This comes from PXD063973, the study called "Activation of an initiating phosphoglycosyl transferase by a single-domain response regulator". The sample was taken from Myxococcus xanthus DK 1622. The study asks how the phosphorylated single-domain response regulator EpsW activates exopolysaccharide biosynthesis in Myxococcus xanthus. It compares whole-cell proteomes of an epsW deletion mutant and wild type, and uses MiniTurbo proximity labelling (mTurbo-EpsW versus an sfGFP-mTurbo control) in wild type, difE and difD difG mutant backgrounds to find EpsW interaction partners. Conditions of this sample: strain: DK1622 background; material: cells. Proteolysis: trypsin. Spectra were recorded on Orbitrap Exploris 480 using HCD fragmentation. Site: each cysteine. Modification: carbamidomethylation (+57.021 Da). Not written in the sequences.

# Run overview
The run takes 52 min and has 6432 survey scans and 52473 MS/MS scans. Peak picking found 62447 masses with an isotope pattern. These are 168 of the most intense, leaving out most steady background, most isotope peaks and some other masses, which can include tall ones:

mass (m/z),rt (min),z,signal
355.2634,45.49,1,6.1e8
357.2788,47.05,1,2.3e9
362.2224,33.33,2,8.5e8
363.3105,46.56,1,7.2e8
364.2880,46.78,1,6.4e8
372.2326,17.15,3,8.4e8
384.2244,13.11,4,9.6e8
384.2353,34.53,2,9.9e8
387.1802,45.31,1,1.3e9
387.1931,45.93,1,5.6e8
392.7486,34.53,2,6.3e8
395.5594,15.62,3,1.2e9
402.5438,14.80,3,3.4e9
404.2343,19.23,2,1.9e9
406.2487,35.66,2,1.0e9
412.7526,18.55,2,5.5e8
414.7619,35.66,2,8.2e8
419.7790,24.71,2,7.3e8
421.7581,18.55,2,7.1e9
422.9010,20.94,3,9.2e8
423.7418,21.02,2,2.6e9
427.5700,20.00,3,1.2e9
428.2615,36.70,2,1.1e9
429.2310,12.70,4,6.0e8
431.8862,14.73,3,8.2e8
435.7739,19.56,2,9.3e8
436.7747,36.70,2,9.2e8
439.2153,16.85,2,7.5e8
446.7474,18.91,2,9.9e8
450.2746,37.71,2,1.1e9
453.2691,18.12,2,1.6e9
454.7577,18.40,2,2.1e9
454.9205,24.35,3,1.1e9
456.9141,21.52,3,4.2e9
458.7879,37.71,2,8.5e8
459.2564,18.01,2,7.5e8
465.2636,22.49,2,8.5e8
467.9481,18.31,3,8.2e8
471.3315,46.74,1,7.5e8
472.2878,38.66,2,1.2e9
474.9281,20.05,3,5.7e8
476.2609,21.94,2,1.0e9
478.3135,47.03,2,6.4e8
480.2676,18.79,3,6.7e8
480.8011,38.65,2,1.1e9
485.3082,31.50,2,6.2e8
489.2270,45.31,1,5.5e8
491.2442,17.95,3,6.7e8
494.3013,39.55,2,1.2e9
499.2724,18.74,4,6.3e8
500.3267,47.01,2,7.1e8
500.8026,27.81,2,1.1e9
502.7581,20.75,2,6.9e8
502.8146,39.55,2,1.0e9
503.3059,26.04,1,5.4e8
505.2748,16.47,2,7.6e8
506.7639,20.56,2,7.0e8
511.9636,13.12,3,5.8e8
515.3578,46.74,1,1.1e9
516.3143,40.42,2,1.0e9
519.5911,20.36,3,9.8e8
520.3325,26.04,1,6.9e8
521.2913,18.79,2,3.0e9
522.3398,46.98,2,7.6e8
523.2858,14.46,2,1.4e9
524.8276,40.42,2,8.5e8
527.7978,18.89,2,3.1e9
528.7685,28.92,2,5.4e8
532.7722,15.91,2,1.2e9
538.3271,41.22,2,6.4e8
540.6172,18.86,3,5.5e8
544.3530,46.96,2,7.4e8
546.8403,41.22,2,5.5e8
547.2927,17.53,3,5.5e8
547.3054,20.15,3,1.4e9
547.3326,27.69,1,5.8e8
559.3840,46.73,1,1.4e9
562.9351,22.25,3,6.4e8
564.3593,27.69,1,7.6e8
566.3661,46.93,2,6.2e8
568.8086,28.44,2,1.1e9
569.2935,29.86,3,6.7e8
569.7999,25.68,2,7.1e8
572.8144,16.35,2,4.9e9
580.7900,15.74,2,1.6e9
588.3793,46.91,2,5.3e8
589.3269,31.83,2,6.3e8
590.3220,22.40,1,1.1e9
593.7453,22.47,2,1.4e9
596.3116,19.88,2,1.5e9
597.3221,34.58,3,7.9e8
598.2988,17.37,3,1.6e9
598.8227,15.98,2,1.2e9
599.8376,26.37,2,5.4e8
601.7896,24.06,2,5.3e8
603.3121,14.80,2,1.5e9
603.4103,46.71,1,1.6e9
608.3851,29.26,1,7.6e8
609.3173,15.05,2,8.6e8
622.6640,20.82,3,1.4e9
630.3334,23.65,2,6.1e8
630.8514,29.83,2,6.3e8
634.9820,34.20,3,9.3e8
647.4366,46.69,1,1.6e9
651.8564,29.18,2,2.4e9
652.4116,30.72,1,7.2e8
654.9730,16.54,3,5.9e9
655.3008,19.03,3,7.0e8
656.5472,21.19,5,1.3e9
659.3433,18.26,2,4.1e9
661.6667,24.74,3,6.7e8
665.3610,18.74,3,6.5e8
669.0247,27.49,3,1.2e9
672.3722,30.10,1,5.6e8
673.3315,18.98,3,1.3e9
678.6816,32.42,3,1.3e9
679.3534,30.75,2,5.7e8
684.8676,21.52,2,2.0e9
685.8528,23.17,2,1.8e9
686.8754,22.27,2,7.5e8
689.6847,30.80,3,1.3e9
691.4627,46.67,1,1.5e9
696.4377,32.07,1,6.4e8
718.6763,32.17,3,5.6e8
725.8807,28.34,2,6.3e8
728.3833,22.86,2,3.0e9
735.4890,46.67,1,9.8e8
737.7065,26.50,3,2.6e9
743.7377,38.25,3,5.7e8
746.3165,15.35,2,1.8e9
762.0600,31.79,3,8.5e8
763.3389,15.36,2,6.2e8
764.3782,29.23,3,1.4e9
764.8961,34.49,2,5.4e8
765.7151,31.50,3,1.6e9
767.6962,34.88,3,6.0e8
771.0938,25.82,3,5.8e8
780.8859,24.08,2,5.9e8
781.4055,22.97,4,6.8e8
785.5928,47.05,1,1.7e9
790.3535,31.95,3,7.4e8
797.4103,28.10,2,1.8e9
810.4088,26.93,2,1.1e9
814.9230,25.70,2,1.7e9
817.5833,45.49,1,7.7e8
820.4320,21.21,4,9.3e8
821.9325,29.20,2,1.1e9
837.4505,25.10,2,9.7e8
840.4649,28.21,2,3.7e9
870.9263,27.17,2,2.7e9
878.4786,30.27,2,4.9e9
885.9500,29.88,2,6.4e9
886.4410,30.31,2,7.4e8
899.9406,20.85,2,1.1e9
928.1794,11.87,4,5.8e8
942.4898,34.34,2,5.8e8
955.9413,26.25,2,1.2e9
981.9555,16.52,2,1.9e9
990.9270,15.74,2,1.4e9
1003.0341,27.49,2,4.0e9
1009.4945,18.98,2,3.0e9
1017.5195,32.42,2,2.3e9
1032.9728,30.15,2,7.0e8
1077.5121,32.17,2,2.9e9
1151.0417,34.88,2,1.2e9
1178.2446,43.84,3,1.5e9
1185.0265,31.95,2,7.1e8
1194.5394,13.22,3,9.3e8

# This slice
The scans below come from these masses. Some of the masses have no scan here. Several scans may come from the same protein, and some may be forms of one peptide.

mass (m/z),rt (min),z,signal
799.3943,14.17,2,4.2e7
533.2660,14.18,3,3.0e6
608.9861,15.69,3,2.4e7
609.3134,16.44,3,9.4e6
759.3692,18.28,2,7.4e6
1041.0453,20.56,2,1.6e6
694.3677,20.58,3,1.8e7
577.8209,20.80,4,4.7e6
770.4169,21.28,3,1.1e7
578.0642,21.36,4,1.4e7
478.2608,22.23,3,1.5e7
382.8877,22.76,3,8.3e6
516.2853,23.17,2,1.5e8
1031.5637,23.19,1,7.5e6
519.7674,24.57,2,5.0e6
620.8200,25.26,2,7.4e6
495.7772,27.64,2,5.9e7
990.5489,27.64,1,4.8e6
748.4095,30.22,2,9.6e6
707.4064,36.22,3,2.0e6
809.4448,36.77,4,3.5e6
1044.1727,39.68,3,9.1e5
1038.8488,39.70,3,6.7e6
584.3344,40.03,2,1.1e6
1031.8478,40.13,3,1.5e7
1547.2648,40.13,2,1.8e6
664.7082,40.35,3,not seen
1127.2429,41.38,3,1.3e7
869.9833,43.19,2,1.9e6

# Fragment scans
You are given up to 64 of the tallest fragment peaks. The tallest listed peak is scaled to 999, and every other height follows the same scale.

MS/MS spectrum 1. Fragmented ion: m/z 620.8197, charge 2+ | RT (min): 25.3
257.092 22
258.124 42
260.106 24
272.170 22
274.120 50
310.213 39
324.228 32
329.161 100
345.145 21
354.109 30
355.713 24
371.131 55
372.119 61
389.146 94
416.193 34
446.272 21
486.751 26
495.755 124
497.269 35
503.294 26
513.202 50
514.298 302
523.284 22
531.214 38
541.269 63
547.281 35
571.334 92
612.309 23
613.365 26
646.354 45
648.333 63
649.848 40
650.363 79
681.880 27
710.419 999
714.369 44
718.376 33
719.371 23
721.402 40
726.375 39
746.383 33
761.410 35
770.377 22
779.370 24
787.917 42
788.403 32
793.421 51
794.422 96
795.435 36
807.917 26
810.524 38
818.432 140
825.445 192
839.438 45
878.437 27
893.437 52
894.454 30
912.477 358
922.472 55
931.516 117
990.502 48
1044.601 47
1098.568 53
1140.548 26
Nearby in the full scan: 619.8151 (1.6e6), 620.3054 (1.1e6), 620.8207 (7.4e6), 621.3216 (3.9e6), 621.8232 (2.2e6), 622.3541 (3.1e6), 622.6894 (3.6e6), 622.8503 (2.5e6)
Assignment: AAWSDPVPLER (prob. 0.99)
From: diacylglycerol O-acyltransferase (MXAN_1127, Q1DD86)
Labelled peaks:
710.419 → y6
912.477 → y8
514.298 → y4
825.445 → y7
329.161 → b3
389.146 → WSD internal
541.269 → y9-NH3(2+)
274.120 → WS internal
258.124 → AW internal
531.214 → b5
497.269 → y4-NH3
416.193 → b4
613.365 → y5
355.713 → y6(2+)
612.309 → p-NH3(2+)
Further peaks fit a co-eluting peptide: VPILGITGTGGAGK, 2+, precursor 620.87. Ions: b3 310.213, y7 547.281, y8 648.333, y9 761.410, y10 818.432, y11 931.516, y12 1044.601

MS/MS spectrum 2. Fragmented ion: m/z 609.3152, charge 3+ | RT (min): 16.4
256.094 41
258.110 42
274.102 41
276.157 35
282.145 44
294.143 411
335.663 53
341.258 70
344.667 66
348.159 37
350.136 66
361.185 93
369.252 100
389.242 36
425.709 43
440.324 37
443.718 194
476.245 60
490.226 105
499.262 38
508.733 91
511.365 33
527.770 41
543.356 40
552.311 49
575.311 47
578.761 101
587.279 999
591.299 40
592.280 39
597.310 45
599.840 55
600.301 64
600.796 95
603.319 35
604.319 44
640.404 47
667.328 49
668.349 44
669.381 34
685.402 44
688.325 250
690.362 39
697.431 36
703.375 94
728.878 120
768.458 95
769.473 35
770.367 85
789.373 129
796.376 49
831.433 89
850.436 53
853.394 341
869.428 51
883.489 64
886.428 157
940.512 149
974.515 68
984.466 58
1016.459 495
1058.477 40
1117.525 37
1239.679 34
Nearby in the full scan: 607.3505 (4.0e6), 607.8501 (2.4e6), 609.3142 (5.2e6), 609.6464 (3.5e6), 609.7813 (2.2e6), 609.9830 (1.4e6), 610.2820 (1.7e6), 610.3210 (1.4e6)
Assignment: VKLVAEGAN[+0.9840]GPTTPEADR (prob. 0.99)
From: Glu/Leu/Phe/Val dehydrogenase (HNV28_08255, A0A7Y4IFH3)
Labelled peaks:
587.279 → y5
294.143 → y5(2+)
688.325 → y6
443.718 → y8(2+)
886.428 → y8
940.512 → b10
789.373 → y7
490.226 → y4
768.458 → b8
361.185 → y3
341.258 → b3
344.667 → y6(2+)
883.489 → b9
335.663 → y6-H2O(2+)
640.404 → b6
258.110 → AEG internal
1058.477 → y10
440.324 → b4
697.431 → b7
511.365 → b5

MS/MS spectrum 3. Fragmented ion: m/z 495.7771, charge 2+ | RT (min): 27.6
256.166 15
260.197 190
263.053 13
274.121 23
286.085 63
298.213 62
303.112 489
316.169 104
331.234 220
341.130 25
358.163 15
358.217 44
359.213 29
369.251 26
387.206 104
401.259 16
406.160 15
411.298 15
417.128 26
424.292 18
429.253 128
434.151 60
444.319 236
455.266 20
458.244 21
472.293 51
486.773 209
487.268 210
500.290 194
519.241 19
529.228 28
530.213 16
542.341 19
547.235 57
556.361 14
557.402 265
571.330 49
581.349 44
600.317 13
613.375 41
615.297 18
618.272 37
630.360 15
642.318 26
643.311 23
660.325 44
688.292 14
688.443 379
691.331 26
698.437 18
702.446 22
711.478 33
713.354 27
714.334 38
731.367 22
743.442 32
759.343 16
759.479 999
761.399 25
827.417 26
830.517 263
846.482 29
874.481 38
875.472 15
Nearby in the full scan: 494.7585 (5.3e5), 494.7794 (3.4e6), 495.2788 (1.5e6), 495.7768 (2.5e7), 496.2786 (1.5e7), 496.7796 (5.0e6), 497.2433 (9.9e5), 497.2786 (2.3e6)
Assignment: CAAMILALK (prob. 0.99)
From: Glu/Leu/Phe/Val dehydrogenase (HNV28_08255, A0A7Y4IFH3)
Labelled peaks:
759.479 → y7
303.112 → b3
688.443 → y6
557.402 → y5
830.517 → y8
444.319 → y4
331.234 → y3
487.268 → p-NH3(2+)
486.773 → p-H2O(2+)
260.197 → y2
429.253 → AMIL internal
316.169 → AMI internal
387.206 → AAMI internal
298.213 → ILA internal
434.151 → b4
547.235 → b5
358.217 → MIL internal
660.325 → b6
529.228 → b5-H2O
713.354 → b7-H2O
274.121 → AAM internal
519.241 → a5
406.160 → a4
411.298 → ILAL internal

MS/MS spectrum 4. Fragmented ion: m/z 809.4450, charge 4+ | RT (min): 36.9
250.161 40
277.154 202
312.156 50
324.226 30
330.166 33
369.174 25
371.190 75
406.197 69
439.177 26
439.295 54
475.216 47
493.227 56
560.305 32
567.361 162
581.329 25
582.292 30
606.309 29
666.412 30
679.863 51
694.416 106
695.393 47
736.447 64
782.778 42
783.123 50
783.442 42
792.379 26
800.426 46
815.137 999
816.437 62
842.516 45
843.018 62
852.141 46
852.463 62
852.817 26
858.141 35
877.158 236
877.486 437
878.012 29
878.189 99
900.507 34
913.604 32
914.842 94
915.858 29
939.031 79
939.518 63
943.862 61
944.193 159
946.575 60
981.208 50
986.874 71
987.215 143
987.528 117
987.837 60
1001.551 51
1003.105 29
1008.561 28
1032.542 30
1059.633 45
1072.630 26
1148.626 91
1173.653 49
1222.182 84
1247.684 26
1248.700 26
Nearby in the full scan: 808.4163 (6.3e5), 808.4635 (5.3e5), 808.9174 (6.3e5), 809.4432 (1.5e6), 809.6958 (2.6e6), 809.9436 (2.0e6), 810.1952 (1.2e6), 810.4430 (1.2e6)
Assignment: YLESLGEPPEDLHALVPVNLRPLDVPVPR (prob. 0.90)
From: diacylglycerol O-acyltransferase (MXAN_1127, Q1DD86)
Labelled peaks:
815.137 → y22(3+)
877.486 → y24(3+) 13C
877.158 → y24(3+)
277.154 → b2
567.361 → y5
944.193 → y26(3+) 13C
987.215 → y27(3+) 13C
914.842 → y25(3+)
1222.182 → y22(2+)
986.874 → y27(3+)
406.197 → b3
736.447 → y13(2+)
843.018 → y15(2+) 13C
943.862 → y26(3+)
946.575 → y17(2+)
493.227 → b4
312.156 → DVP internal
1173.653 → y21(2+)
475.216 → b4-H2O
842.516 → y15(2+)
782.778 → y21(3+)
858.141 → y23(3+)
330.166 → LES internal
606.309 → b5
1003.105 → y18(2+)
792.379 → b7

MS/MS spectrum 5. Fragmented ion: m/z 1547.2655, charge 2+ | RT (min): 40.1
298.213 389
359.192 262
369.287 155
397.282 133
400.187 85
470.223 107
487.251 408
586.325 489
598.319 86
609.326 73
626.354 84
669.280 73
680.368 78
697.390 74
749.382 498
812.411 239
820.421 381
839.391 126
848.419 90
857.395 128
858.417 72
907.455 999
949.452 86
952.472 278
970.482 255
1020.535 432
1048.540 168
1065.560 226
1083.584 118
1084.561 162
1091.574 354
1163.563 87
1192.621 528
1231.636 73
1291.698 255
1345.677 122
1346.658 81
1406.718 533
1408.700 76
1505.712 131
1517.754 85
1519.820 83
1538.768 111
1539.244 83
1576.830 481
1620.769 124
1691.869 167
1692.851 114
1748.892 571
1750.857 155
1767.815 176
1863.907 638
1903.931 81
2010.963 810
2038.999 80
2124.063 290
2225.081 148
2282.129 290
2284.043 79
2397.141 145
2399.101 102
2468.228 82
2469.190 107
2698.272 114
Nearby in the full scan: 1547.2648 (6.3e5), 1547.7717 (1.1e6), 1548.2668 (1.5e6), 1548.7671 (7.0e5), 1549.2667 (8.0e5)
Assignment: LLAVNDADGTIFN[+0.9840]GDGIDVTALSAYVQDPK (prob. 0.99)
From: Glu/Leu/Phe/Val dehydrogenase (HNV28_08255, A0A7Y4IFH3)
Labelled peaks:
907.455 → y8
2010.963 → y19
1863.907 → y18
1748.892 → y17
1406.718 → y13
1192.621 → y11
749.382 → y6
586.325 → y5
1576.830 → y15
1020.535 → y9
487.251 → y4
298.213 → b3
820.421 → y7
1091.574 → y10
2282.129 → y22
2124.063 → y20
952.472 → b10-H2O
359.192 → y3
1291.698 → y12
970.482 → b10
812.411 → b8
1065.560 → b11-H2O
1691.869 → y16
369.287 → a4
2225.081 → y21
2397.141 → y23
397.282 → b4
1345.677 → b13
1083.584 → b11
1538.768 → p-NH3(2+)
470.223 → y4-NH3
400.187 → AVND internal
626.354 → b6
1519.820 → y14
2468.228 → y24
680.368 → b7-NH3
697.390 → b7
609.326 → b6-NH3

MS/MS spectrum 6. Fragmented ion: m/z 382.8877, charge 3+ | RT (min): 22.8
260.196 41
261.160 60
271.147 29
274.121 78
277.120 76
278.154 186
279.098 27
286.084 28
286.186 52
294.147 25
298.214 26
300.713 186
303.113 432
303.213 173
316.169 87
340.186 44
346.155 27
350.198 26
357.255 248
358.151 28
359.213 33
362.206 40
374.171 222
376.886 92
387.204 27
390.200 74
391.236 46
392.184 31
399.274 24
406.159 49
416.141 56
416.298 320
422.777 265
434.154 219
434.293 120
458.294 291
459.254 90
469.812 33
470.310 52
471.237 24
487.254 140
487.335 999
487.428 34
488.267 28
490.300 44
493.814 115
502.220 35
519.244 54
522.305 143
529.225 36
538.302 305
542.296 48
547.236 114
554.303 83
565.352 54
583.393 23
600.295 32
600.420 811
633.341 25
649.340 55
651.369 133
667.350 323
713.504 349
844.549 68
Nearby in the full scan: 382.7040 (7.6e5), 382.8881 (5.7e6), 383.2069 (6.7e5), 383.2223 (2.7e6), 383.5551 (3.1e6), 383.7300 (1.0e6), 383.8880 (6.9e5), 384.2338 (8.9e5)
Against scan 3, this peptide measures about 156.10 Da heavier. Shared peaks include scan 3's b3, b4 and b5. Moved by the same mass: that scan's y2 to 416.298 (y3 here), y3 to 487.335 (y4 here), y4 to 600.420 (y5 here), y5 to 713.504 (y6 here), y6 to 844.549 (y7 here).
Assignment: CAAMILALKR (prob. 0.99)
From: Glu/Leu/Phe/Val dehydrogenase (HNV28_08255, A0A7Y4IFH3)
Labelled peaks:
487.335 → y4
600.420 → y5
303.113 → b3
713.504 → y6
416.298 → y3
458.294 → y8(2+)
422.777 → y7(2+)
357.255 → y6(2+)
434.154 → b4
300.713 → y5(2+)
303.213 → y2
493.814 → y9(2+)
547.236 → b5
376.886 → p-H2O(3+)
316.169 → AMI internal
274.121 → AAM internal
844.549 → y7
416.141 → b4-H2O
519.244 → a5
286.186 → y2-NH3
470.310 → y4-NH3
406.159 → a4
529.225 → b5-H2O
387.204 → AAMI internal
298.214 → ILA internal
399.274 → y3-NH3
583.393 → y5-NH3

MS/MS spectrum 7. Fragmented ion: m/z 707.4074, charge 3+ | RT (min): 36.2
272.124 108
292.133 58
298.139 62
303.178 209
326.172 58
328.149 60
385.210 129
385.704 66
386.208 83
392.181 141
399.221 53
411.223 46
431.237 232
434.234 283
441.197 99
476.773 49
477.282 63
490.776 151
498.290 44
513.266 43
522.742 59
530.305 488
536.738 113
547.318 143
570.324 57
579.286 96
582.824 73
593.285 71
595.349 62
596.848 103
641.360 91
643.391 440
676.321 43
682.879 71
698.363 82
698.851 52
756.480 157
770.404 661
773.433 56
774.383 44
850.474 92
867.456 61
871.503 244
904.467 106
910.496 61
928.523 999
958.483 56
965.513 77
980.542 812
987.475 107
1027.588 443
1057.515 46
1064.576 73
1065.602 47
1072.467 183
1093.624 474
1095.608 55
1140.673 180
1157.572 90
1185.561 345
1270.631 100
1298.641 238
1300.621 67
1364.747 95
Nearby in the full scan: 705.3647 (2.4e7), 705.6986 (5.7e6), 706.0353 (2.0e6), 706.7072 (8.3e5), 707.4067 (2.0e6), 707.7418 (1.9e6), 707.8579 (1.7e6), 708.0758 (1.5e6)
Assignment: KGAELAAEPILVGDLLVQGAR (prob. 0.99)
From: diacylglycerol O-acyltransferase (MXAN_1127, Q1DD86)
Labelled peaks:
928.523 → y9
980.542 → b10
770.404 → b8
530.305 → y5
1093.624 → b11
1027.588 → y10
643.391 → y6
434.234 → b9(2+)
871.503 → y8
431.237 → y4
303.178 → y3
1140.673 → y11
756.480 → y7
490.776 → b10(2+)
547.318 → b11(2+)
385.210 → AELA internal
272.124 → AAE internal
596.848 → b12(2+)
1364.747 → b14
641.360 → b7
386.208 → b4
682.879 → b14(2+)
385.704 → b8(2+)
595.349 → PILVGD internal
298.139 → AEP internal
867.456 → b9
570.324 → b6
399.221 → GDLL internal
411.223 → AEPI internal

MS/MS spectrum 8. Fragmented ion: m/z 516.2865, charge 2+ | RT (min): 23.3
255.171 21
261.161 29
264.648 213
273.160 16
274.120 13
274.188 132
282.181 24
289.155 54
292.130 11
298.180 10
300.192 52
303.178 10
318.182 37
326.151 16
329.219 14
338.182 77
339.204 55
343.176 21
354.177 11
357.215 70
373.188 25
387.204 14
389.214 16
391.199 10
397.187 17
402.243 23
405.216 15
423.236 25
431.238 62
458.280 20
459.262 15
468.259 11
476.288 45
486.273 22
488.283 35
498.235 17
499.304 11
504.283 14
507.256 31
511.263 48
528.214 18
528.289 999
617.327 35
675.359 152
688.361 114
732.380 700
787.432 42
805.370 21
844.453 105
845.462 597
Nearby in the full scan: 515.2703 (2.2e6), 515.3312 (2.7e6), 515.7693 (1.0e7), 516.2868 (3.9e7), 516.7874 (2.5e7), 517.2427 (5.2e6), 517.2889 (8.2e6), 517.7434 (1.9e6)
Assignment: SVLGFPGAQR (prob. 0.99)
From: Glu/Leu/Phe/Val dehydrogenase (HNV28_08255, A0A7Y4IFH3)
Labelled peaks:
528.289 → y5
732.380 → y7
845.462 → y8
264.648 → y5(2+)
675.359 → y6
338.182 → y6(2+)
357.215 → b4
431.238 → y4
339.204 → b4-H2O
300.192 → b3
511.263 → y5-NH3
476.288 → a5
318.182 → LGF internal
423.236 → y8(2+)
373.188 → FPGA internal
282.181 → b3-H2O
486.273 → b5-H2O
329.219 → a4
504.283 → b5
354.177 → PGAQ internal
303.178 → y2
Further peaks fit a co-eluting peptide: WGVAEVDVR, 2+, precursor 515.77. Ions: y2 274.188, b3 343.176, y3 389.214, y4 488.283, y5 617.327, y6 688.361, y7 787.432, y8 844.453

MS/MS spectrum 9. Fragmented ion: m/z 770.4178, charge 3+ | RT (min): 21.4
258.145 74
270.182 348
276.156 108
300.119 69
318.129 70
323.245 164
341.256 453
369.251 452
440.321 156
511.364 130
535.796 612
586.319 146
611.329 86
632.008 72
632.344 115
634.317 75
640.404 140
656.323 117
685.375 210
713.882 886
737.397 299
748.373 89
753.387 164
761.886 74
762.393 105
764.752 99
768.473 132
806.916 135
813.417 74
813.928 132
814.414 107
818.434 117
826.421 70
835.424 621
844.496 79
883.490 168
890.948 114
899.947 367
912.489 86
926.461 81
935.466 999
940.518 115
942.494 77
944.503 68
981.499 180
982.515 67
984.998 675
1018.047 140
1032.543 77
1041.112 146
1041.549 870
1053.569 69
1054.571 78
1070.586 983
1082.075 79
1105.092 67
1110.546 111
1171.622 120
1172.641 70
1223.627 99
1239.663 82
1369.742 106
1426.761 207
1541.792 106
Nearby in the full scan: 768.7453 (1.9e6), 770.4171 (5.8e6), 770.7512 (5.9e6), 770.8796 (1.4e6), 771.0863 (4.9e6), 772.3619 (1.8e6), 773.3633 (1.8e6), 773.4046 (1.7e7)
Against scan 2, the neutral mass is about 483.31 Da heavier. Shared peaks include scan 2's b3, b4, b5, b6, b8, b9 and b10. Shifted by that mass, divided by the ion's charge: that scan's y3 to 844.496 (y7 here), y5 to 1070.586 (y9 here), y5(2+) to 535.796 (y9(2+) here), y6 to 1171.622 (y10 here), y6(2+) to 586.319 (y10(2+) here).
Assignment: VKLVAEGAN[+0.9840]GPTTPEADRILEK (prob. 0.99)
From: Glu/Leu/Phe/Val dehydrogenase (HNV28_08255, A0A7Y4IFH3)
Labelled peaks:
935.466 → y18(2+)
1070.586 → y9
713.882 → y13(2+)
1041.549 → y20(2+)
984.998 → y19(2+)
835.424 → y16(2+)
535.796 → y9(2+)
341.256 → b3
899.947 → y17(2+)
737.397 → y21(3+)
685.375 → y12(2+)
1426.761 → y13
883.490 → b9
323.245 → b3-H2O
440.321 → b4
586.319 → y10(2+)
640.404 → b6
806.916 → y15(2+)
768.473 → b8
511.364 → b5
1171.622 → y10
940.518 → b10
890.948 → y17-H2O(2+)
276.156 → y2
1541.792 → y14
1369.742 → y12
762.393 → y14-H2O(2+)
764.752 → p-NH3(3+)
611.329 → b13-H2O(2+)
1239.663 → b13
926.461 → y18-H2O(2+)
1082.075 → b21(2+)
844.496 → y7
1054.571 → y9-NH3 13C
1032.543 → y20-H2O(2+)
258.145 → y2-H2O
826.421 → b17(2+)
1053.569 → y9-NH3

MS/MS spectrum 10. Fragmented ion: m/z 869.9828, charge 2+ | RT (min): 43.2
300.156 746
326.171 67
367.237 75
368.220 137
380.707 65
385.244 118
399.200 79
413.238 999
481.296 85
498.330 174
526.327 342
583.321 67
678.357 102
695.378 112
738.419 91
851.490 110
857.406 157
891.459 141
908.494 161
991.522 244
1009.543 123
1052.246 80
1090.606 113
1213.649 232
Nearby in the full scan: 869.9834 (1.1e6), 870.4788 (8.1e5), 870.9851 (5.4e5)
Assignment: GIELIPDIIANAGGVTVS (prob. 0.60)
From: Glu/Leu/Phe/Val dehydrogenase (HNV28_08255, A0A7Y4IFH3), if the peptide is right
Labelled peaks:
413.238 → b4
300.156 → b3
526.327 → b5
1213.649 → y13
498.330 → a5
385.244 → a4
851.490 → b8
326.171 → IPD internal

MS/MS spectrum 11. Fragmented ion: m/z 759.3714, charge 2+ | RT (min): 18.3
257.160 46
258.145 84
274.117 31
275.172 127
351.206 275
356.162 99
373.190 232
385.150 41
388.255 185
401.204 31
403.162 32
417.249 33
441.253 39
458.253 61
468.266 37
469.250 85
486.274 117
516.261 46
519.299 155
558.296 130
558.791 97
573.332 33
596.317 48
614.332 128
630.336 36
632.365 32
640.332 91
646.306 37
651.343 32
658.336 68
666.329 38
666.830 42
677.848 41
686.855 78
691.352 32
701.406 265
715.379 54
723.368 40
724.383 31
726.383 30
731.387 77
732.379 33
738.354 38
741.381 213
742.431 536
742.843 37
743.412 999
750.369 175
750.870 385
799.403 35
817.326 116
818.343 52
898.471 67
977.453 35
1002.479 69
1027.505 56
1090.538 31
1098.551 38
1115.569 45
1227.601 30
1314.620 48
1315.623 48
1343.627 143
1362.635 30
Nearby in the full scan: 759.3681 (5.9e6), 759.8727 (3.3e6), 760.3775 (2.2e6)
Assignment: WSEAEVDQRLER (prob. 0.99)
From: Glu/Leu/Phe/Val dehydrogenase (HNV28_08255, A0A7Y4IFH3)
Labelled peaks:
750.870 → p-NH3(2+)
701.406 → y5
750.369 → p-H2O(2+)
1343.627 → b11
558.296 → y9(2+)
817.326 → b7
898.471 → y7-NH3
458.253 → y7(2+)
1027.505 → y8-NH3
1315.623 → a11
1314.620 → y11-NH3
1115.569 → y9
666.830 → y11(2+) 13C
385.150 → b3-H2O
666.329 → y11(2+)
1098.551 → y9-NH3
799.403 → y6-NH3
417.249 → y3
403.162 → b3
274.117 → b2
1227.601 → y10-NH3

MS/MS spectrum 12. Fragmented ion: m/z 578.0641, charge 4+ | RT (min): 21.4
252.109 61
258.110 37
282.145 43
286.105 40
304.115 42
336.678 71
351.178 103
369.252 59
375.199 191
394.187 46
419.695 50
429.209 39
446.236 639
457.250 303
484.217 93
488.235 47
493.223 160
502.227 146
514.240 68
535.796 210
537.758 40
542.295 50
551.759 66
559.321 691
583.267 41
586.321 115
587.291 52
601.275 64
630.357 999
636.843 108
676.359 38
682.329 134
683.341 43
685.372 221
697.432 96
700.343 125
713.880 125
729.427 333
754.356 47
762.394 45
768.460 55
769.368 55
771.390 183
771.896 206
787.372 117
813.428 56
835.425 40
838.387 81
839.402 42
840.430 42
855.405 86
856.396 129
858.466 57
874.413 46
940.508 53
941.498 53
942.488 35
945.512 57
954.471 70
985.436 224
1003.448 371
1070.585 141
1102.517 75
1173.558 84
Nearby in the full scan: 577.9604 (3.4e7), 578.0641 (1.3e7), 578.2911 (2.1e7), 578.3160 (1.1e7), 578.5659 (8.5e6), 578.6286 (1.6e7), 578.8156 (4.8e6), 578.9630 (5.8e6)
Same neutral mass as scan 9, in a different charge state and at about the same time. Recurring here: scan 9's b8, b10, y9, y9(2+), y10(2+), y12(2+), y13(2+) and y16(2+).
Assignment: VKLVAEGAN[+0.9840]GPTTPEADRILEK (prob. 0.90)
From: Glu/Leu/Phe/Val dehydrogenase (HNV28_08255, A0A7Y4IFH3)
Labelled peaks:
457.250 → y12(3+)
685.372 → y12(2+)
535.796 → y9(2+)
771.896 → y14(2+) 13C
771.390 → y14(2+)
1070.585 → y9
713.880 → y13(2+)
586.321 → y10(2+)
636.843 → y11(2+)
697.432 → b7
768.460 → b8
940.508 → b10
762.394 → y14-H2O(2+)
835.425 → y16(2+)
676.359 → y12-H2O(2+)
258.110 → AEG internal

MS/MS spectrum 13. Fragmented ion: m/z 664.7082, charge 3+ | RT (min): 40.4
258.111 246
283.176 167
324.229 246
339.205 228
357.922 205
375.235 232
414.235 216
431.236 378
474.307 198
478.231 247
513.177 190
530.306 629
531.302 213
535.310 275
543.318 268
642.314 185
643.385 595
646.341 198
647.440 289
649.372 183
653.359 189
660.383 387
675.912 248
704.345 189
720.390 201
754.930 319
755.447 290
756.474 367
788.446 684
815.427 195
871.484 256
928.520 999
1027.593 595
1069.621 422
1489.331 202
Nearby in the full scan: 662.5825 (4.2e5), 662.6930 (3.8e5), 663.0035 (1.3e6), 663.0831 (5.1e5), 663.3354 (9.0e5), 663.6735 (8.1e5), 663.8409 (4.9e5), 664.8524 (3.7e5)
Relative to scan 7, the neutral mass is about 128.10 Da lighter. Shared peaks include that scan's y4, y5, y6, y7, y8, y9 and y10. Shifted by that mass: that scan's b4 to 258.111 (b3 here), b8 to 642.314 (b7 here).
Assignment: GAELAAEPILVGDLLVQGAR (prob. 0.90)
From: diacylglycerol O-acyltransferase (MXAN_1127, Q1DD86)
Labelled peaks:
928.520 → y9
530.306 → y5
1027.593 → y10
643.385 → y6
431.236 → y4
756.474 → y7
871.484 → y8
675.912 → y13(2+)
324.229 → PIL internal
258.111 → b3
642.314 → b7

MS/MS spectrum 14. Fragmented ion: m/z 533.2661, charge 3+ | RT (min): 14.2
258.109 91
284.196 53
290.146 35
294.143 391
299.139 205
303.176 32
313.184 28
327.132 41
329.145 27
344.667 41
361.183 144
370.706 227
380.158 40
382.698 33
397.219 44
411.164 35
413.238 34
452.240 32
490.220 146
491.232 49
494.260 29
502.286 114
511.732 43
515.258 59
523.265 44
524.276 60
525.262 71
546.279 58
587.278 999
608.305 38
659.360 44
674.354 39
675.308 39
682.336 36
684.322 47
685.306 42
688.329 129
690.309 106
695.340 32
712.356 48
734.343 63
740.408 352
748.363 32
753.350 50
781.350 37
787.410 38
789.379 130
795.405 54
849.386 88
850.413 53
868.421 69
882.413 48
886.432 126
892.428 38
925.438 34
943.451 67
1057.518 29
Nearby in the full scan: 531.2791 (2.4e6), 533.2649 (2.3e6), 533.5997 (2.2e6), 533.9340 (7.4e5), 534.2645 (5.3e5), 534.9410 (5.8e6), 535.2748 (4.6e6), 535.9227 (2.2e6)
Compared with scan 2, this peptide measures about 228.15 Da lighter. Shared peaks include that scan's y3, y4, y5, y5(2+), y6, y6(2+), y7 and y8. Shifted by that mass: that scan's b10 to 712.356 (b8 here).
Assignment: LVAEGANGPTTPEADR (prob. 0.99)
From: Glu/Leu/Phe/Val dehydrogenase (HNV28_08255, A0A7Y4IFH3)
Labelled peaks:
587.278 → y5
294.143 → y5(2+)
490.220 → y4
361.183 → y3
789.379 → y7
688.329 → y6
886.432 → y8
258.109 → AEG internal
868.421 → y8-H2O
943.451 → y9
734.343 → y15-NH3(2+)
284.196 → b3
712.356 → b8
684.322 → y14-H2O(2+)
344.667 → y6(2+)
290.146 → y2
413.238 → b4
925.438 → y9-H2O
695.340 → b8-NH3
329.145 → AEGA internal

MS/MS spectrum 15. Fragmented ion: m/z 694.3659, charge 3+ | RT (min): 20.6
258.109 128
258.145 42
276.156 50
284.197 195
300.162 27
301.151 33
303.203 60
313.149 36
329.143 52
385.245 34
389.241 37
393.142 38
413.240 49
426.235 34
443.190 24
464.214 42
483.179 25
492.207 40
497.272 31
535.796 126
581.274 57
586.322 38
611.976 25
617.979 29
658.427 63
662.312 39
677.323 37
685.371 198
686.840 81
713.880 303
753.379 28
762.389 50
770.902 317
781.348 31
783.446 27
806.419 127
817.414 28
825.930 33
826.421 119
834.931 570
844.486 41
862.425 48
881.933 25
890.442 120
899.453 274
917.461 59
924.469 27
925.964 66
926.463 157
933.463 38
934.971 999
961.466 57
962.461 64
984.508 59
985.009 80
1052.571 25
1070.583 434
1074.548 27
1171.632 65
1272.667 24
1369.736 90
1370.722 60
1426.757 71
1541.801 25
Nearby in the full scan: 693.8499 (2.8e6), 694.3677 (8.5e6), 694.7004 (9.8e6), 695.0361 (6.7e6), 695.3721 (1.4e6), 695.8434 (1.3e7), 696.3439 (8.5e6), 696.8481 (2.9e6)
Compared with scan 14, this peptide measures about 483.30 Da heavier. The peaks in common include that scan's b3 and b4. Shifted by that mass, divided by the ion's charge: that scan's y3 to 844.486 (y7 here), y5 to 1070.583 (y9 here), y5(2+) to 535.796 (y9(2+) here), y6 to 1171.632 (y10 here), y6(2+) to 586.322 (y10(2+) here).
Assignment: LVAEGANGPTTPEADRILEK (prob. 0.99)
From: Glu/Leu/Phe/Val dehydrogenase (HNV28_08255, A0A7Y4IFH3)
Labelled peaks:
934.971 → y18(2+)
834.931 → y16(2+)
1070.583 → y9
770.902 → y14(2+)
713.880 → y13(2+)
899.453 → y17(2+)
685.371 → y12(2+)
284.197 → b3
926.463 → y18-NH3(2+)
258.109 → AEG internal
806.419 → y15(2+)
535.796 → y9(2+)
890.442 → y17-H2O(2+)
826.421 → y16-NH3(2+)
1369.736 → y12
985.009 → y19(2+) 13C
1426.757 → y13
925.964 → y18-H2O(2+)
1171.632 → y10
658.427 → y5
984.508 → y19(2+)
329.143 → AEGA internal
276.156 → y2
762.389 → y14-NH3(2+)
413.240 → b4
258.145 → y2-H2O
844.486 → y7
586.322 → y10(2+)
389.241 → y3
385.245 → a4
825.930 → y16-H2O(2+)
1052.571 → y9-H2O
Further peaks fit a co-eluting peptide: SPQLAGEM[+15.9949]PAELK, 2+, precursor 693.85. Ions: b3 313.149, b4 426.235, b5 497.272, y9 961.466, y10 1074.548

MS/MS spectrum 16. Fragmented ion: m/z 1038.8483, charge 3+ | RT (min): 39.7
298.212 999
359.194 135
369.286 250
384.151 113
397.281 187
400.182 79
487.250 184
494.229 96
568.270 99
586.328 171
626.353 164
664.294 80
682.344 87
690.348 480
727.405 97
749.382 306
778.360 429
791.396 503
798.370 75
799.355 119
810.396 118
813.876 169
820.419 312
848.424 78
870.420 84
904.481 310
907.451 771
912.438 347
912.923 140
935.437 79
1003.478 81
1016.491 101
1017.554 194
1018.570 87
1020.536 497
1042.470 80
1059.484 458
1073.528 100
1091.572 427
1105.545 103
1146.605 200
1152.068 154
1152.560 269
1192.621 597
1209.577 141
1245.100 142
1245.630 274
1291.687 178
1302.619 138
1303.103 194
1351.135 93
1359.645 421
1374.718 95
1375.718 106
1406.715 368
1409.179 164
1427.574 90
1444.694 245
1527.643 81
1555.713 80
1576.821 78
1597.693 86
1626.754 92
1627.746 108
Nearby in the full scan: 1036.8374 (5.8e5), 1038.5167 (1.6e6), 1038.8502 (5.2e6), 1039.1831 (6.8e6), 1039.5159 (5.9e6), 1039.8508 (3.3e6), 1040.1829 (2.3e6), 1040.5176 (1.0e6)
Compared with scan 5, the neutral mass is about 21.01 Da heavier. The peaks in common include scan 5's y7, y8, y9, y10, y11, y12, y13 and y15.
Assignment: LLAVNDADGTIFNGDGIDVTALSAYVQDPK, carrying a sodium ion in place of a proton (+21.982 Da) at an undetermined site (prob. 0.90)
From: Glu/Leu/Phe/Val dehydrogenase (HNV28_08255, A0A7Y4IFH3)
Labelled peaks:
298.212 → b3
907.451 → y8
1192.621 → y11
1020.536 → y9
1091.572 → y10
1359.645 → y26(2+)
1406.715 → y13
820.419 → y7
749.382 → y6
1152.560 → y22(2+) 13C
369.286 → a4
1444.694 → y28(2+)
397.281 → b4
487.250 → y4
1291.687 → y12
586.328 → y5
1409.179 → y27(2+)
626.353 → b6
1152.068 → y22(2+)
1245.100 → y24(2+)
1209.577 → y23(2+)
1302.619 → y25(2+)
359.194 → y3
1016.491 → y19(2+)
1351.135 → y26-NH3(2+)
400.182 → AVND internal
848.424 → y16-H2O(2+)
1576.821 → y15

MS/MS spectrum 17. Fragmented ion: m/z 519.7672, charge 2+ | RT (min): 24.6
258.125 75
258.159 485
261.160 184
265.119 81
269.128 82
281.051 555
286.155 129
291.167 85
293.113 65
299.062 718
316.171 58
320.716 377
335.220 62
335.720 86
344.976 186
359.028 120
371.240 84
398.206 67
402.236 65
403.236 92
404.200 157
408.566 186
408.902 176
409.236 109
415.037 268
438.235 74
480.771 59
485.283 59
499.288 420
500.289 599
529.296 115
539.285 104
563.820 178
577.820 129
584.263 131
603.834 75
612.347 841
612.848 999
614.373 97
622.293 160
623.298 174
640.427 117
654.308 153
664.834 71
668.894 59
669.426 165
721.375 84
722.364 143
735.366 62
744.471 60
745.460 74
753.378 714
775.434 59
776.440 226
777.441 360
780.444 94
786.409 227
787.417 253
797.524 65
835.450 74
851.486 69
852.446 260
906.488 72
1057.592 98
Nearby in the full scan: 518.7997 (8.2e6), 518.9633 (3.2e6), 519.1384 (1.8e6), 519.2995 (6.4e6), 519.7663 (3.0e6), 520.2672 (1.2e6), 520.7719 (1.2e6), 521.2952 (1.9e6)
Assignment: WVVDTFGSK (prob. 0.99)
From: diacylglycerol O-acyltransferase (MXAN_1127, Q1DD86)
Labelled peaks:
753.378 → y7
258.159 → a2
852.446 → y8
654.308 → y6
286.155 → b2
539.285 → y5
291.167 → y3
438.235 → y4
735.366 → y7-H2O

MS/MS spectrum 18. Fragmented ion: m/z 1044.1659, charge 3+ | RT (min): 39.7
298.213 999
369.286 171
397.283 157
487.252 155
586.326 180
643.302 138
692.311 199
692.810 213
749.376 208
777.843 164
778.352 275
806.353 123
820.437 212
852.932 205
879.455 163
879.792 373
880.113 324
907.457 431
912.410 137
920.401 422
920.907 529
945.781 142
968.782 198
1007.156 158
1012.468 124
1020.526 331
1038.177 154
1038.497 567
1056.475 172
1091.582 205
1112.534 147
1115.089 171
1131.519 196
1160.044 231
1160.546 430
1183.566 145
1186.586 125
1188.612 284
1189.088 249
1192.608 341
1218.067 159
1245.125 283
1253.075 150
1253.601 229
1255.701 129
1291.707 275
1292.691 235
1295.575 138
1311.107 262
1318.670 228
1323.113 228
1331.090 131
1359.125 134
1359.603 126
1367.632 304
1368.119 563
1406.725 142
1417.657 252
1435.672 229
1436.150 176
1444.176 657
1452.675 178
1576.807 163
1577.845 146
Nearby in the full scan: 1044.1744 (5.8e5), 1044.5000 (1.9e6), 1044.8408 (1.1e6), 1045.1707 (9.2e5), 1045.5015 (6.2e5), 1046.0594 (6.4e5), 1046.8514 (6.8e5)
Compared with scan 16, the neutral mass is about 15.95 Da heavier. Recurring here: that scan's y6, y8, y9, y10, y11, y12, y13 and y15. Shifted by that mass, divided by the ion's charge: scan 16's y22(2+) to 1160.044, y24(2+) to 1253.075, y26(2+) to 1367.632, y28(2+) to 1452.675.
Assignment: LLAVNDADGTIFNGDGIDVTALSAYVQDPK plus a calcium ion in place of two protons (+37.947 Da), site not determined (prob. 0.90)
From: Glu/Leu/Phe/Val dehydrogenase (HNV28_08255, A0A7Y4IFH3)
Labelled peaks:
298.213 → b3
1444.176 → y28-NH3(2+)
1038.497 → p-NH3(3+)
907.457 → y8
1160.546 → y22(2+) 13C
1192.608 → y11
1020.526 → y9
1367.632 → y26(2+)
1291.707 → y12
1160.044 → y22(2+)
749.376 → y6
1091.582 → y10
968.782 → y28(3+)
1131.519 → y21(2+)
586.326 → y5
1452.675 → y28(2+)
369.286 → a4
1576.807 → y15
397.283 → b4
487.252 → y4
1038.177 → p-H2O(3+)
1253.075 → y24(2+)
1406.725 → y13
1359.125 → y26-NH3(2+)

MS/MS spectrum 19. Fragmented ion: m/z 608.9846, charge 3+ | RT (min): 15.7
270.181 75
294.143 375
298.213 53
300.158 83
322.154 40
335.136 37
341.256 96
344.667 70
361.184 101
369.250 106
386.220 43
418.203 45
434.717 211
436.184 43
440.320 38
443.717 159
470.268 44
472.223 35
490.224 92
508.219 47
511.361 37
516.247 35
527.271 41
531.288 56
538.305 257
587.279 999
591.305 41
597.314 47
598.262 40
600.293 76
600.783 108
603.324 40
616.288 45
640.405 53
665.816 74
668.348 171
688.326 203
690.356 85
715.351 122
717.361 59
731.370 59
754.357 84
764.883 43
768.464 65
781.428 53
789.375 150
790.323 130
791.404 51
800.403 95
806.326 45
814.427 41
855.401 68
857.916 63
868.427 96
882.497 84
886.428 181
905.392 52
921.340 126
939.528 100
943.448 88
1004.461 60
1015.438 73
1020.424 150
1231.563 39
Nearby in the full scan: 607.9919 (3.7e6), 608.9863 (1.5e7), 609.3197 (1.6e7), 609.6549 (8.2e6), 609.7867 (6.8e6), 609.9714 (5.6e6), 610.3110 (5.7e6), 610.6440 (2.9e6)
Compared with scan 2, this peptide measures about 0.99 Da lighter. Shared peaks include that scan's y4, y5, y5(2+), y6, y6(2+), y7, y8 and y8(2+). Shifted by that mass: scan 2's b10 to 939.528.
Assignment: VKLVAEGANGPTTPEADR (prob. 0.99)
From: Glu/Leu/Phe/Val dehydrogenase (HNV28_08255, A0A7Y4IFH3)
Labelled peaks:
587.279 → y5
294.143 → y5(2+)
434.717 → y8-H2O(2+)
688.326 → y6
886.428 → y8
443.717 → y8(2+)
789.375 → y7
361.184 → y3
939.528 → b10
341.256 → b3
490.224 → y4
943.448 → y9
300.158 → VAE internal
344.667 → y6(2+)
768.464 → b8
640.405 → b6
470.268 → b10(2+)
440.320 → b4
511.361 → b5
472.223 → y9(2+)

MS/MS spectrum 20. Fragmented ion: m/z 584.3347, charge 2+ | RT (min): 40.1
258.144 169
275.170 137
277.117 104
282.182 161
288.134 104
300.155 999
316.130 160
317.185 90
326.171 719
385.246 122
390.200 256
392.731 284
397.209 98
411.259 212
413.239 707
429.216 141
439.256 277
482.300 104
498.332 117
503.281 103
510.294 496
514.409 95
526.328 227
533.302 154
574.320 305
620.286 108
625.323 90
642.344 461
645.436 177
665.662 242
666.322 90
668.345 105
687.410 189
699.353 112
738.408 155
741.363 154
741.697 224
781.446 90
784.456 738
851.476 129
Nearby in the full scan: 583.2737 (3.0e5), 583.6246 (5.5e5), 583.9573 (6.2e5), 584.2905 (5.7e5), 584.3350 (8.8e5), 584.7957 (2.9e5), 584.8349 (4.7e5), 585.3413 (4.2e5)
Assignment: GIELIPDIIAN (prob. 0.99)
From: Glu/Leu/Phe/Val dehydrogenase (HNV28_08255, A0A7Y4IFH3)
Labelled peaks:
300.155 → b3
326.171 → IPD internal
413.239 → b4
510.294 → PDIIA internal
642.344 → y6
439.256 → LIPD internal
526.328 → b5
738.408 → b7
851.476 → b8
385.246 → a4
498.332 → a5
625.323 → y6-NH3
317.185 → y3

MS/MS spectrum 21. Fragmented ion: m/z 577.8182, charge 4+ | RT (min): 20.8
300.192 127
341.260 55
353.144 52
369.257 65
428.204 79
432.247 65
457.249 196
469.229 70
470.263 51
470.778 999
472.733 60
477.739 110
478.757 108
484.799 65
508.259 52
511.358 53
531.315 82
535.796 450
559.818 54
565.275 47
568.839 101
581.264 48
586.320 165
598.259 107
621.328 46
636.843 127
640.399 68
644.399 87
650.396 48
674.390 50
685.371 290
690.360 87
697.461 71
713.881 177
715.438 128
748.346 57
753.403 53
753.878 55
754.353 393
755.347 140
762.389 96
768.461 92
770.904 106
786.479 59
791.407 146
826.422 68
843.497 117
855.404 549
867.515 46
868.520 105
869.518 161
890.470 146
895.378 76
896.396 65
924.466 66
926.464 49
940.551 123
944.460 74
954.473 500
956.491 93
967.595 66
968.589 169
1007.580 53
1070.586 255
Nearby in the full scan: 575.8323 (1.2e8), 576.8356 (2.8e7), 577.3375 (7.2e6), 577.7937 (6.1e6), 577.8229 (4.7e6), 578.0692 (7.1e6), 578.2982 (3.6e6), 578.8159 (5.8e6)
Against scan 12, this peptide measures about 0.98 Da lighter. The peaks in common include that scan's b8, y9, y9(2+), y10(2+), y11(2+), y12(2+), y12(3+) and y13(2+). Moved by the same mass, divided by the ion's charge: that scan's y14(2+) to 770.904.
Assignment: VKLVAEGANGPTTPEADRILEK (prob. 0.90)
From: Glu/Leu/Phe/Val dehydrogenase (HNV28_08255, A0A7Y4IFH3)
Labelled peaks:
535.796 → y9(2+)
685.371 → y12(2+)
1070.586 → y9
457.249 → y12(3+)
713.881 → y13(2+)
586.320 → y10(2+)
636.843 → y11(2+)
478.757 → y8-NH3(2+)
770.904 → y14(2+)
762.389 → y14-NH3(2+)
768.461 → b8
640.399 → b6
826.422 → y16-NH3(2+)
341.260 → b3
511.358 → b5
470.263 → b10(2+)
926.464 → y18-NH3(2+)
Further peaks fit a co-eluting peptide: TVVTGVEM[+15.9949]FR, 2+, precursor 577.80. Ions: b3 300.192, y6 754.353, y7 855.404, y8 954.473

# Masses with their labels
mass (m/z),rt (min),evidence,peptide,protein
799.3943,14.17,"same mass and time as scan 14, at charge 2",LVAEGANGPTTPEADR,Glu/Leu/Phe/Val dehydrogenase (A0A7Y4IFH3)
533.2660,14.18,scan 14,LVAEGANGPTTPEADR,Glu/Leu/Phe/Val dehydrogenase (A0A7Y4IFH3)
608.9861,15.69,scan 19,VKLVAEGANGPTTPEADR,Glu/Leu/Phe/Val dehydrogenase (A0A7Y4IFH3)
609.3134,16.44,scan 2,VKLVAEGAN[+0.9840]GPTTPEADR,Glu/Leu/Phe/Val dehydrogenase (A0A7Y4IFH3)
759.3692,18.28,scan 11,WSEAEVDQRLER,Glu/Leu/Phe/Val dehydrogenase (A0A7Y4IFH3)
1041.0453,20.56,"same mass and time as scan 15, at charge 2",LVAEGANGPTTPEADRILEK,Glu/Leu/Phe/Val dehydrogenase (A0A7Y4IFH3)
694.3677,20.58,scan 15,LVAEGANGPTTPEADRILEK,Glu/Leu/Phe/Val dehydrogenase (A0A7Y4IFH3)
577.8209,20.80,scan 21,VKLVAEGANGPTTPEADRILEK,Glu/Leu/Phe/Val dehydrogenase (A0A7Y4IFH3)
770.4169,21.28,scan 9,VKLVAEGAN[+0.9840]GPTTPEADRILEK,Glu/Leu/Phe/Val dehydrogenase (A0A7Y4IFH3)
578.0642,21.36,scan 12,VKLVAEGAN[+0.9840]GPTTPEADRILEK,Glu/Leu/Phe/Val dehydrogenase (A0A7Y4IFH3)
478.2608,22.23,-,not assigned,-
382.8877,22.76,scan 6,CAAMILALKR,Glu/Leu/Phe/Val dehydrogenase (A0A7Y4IFH3)
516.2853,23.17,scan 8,SVLGFPGAQR,Glu/Leu/Phe/Val dehydrogenase (A0A7Y4IFH3)
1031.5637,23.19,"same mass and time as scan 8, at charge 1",SVLGFPGAQR,Glu/Leu/Phe/Val dehydrogenase (A0A7Y4IFH3)
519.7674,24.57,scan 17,WVVDTFGSK,diacylglycerol O-acyltransferase (Q1DD86)
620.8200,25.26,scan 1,AAWSDPVPLER,diacylglycerol O-acyltransferase (Q1DD86)
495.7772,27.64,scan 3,CAAMILALK,Glu/Leu/Phe/Val dehydrogenase (A0A7Y4IFH3)
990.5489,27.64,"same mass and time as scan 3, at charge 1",CAAMILALK,Glu/Leu/Phe/Val dehydrogenase (A0A7Y4IFH3)
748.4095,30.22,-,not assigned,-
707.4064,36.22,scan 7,KGAELAAEPILVGDLLVQGAR,diacylglycerol O-acyltransferase (Q1DD86)
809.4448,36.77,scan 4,YLESLGEPPEDLHALVPVNLRPLDVPVPR,diacylglycerol O-acyltransferase (Q1DD86)
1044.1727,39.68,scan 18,LLAVNDADGTIFNGDGIDVTALSAYVQDPK with a calcium ion in place of two protons (+37.947 Da); the site is not settled,Glu/Leu/Phe/Val dehydrogenase (A0A7Y4IFH3)
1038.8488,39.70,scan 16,"LLAVNDADGTIFNGDGIDVTALSAYVQDPK plus a sodium ion in place of a proton (+21.982 Da), site not determined",Glu/Leu/Phe/Val dehydrogenase (A0A7Y4IFH3)
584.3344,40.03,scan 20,GIELIPDIIAN,Glu/Leu/Phe/Val dehydrogenase (A0A7Y4IFH3)
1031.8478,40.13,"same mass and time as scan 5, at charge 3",LLAVNDADGTIFN[+0.9840]GDGIDVTALSAYVQDPK,Glu/Leu/Phe/Val dehydrogenase (A0A7Y4IFH3)
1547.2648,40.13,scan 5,LLAVNDADGTIFN[+0.9840]GDGIDVTALSAYVQDPK,Glu/Leu/Phe/Val dehydrogenase (A0A7Y4IFH3)
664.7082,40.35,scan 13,GAELAAEPILVGDLLVQGAR,diacylglycerol O-acyltransferase (Q1DD86)
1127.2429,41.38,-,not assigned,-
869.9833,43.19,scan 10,GIELIPDIIANAGGVTVS (uncertain),"Glu/Leu/Phe/Val dehydrogenase (A0A7Y4IFH3), if the peptide is right"

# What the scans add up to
- Scans 1, 4, 7, 13 and 17: 5 peptides of diacylglycerol O-acyltransferase (MXAN_1127, Q1DD86). These scans cover residues 194-214, 243-253, 280-308 and 368-376 of its 457 residues.
- Scans 2, 3, 5, 6, 8, 9, 11, 12, 14, 15, 16, 18, 19, 20 and 21: 10 peptides of Glu/Leu/Phe/Val dehydrogenase (HNV28_08255, A0A7Y4IFH3). These scans cover residues 317-346, 351-360, 393-414, 416-426, 446-457 and 495-504 of its 516 residues. Scan 10 may belong here too.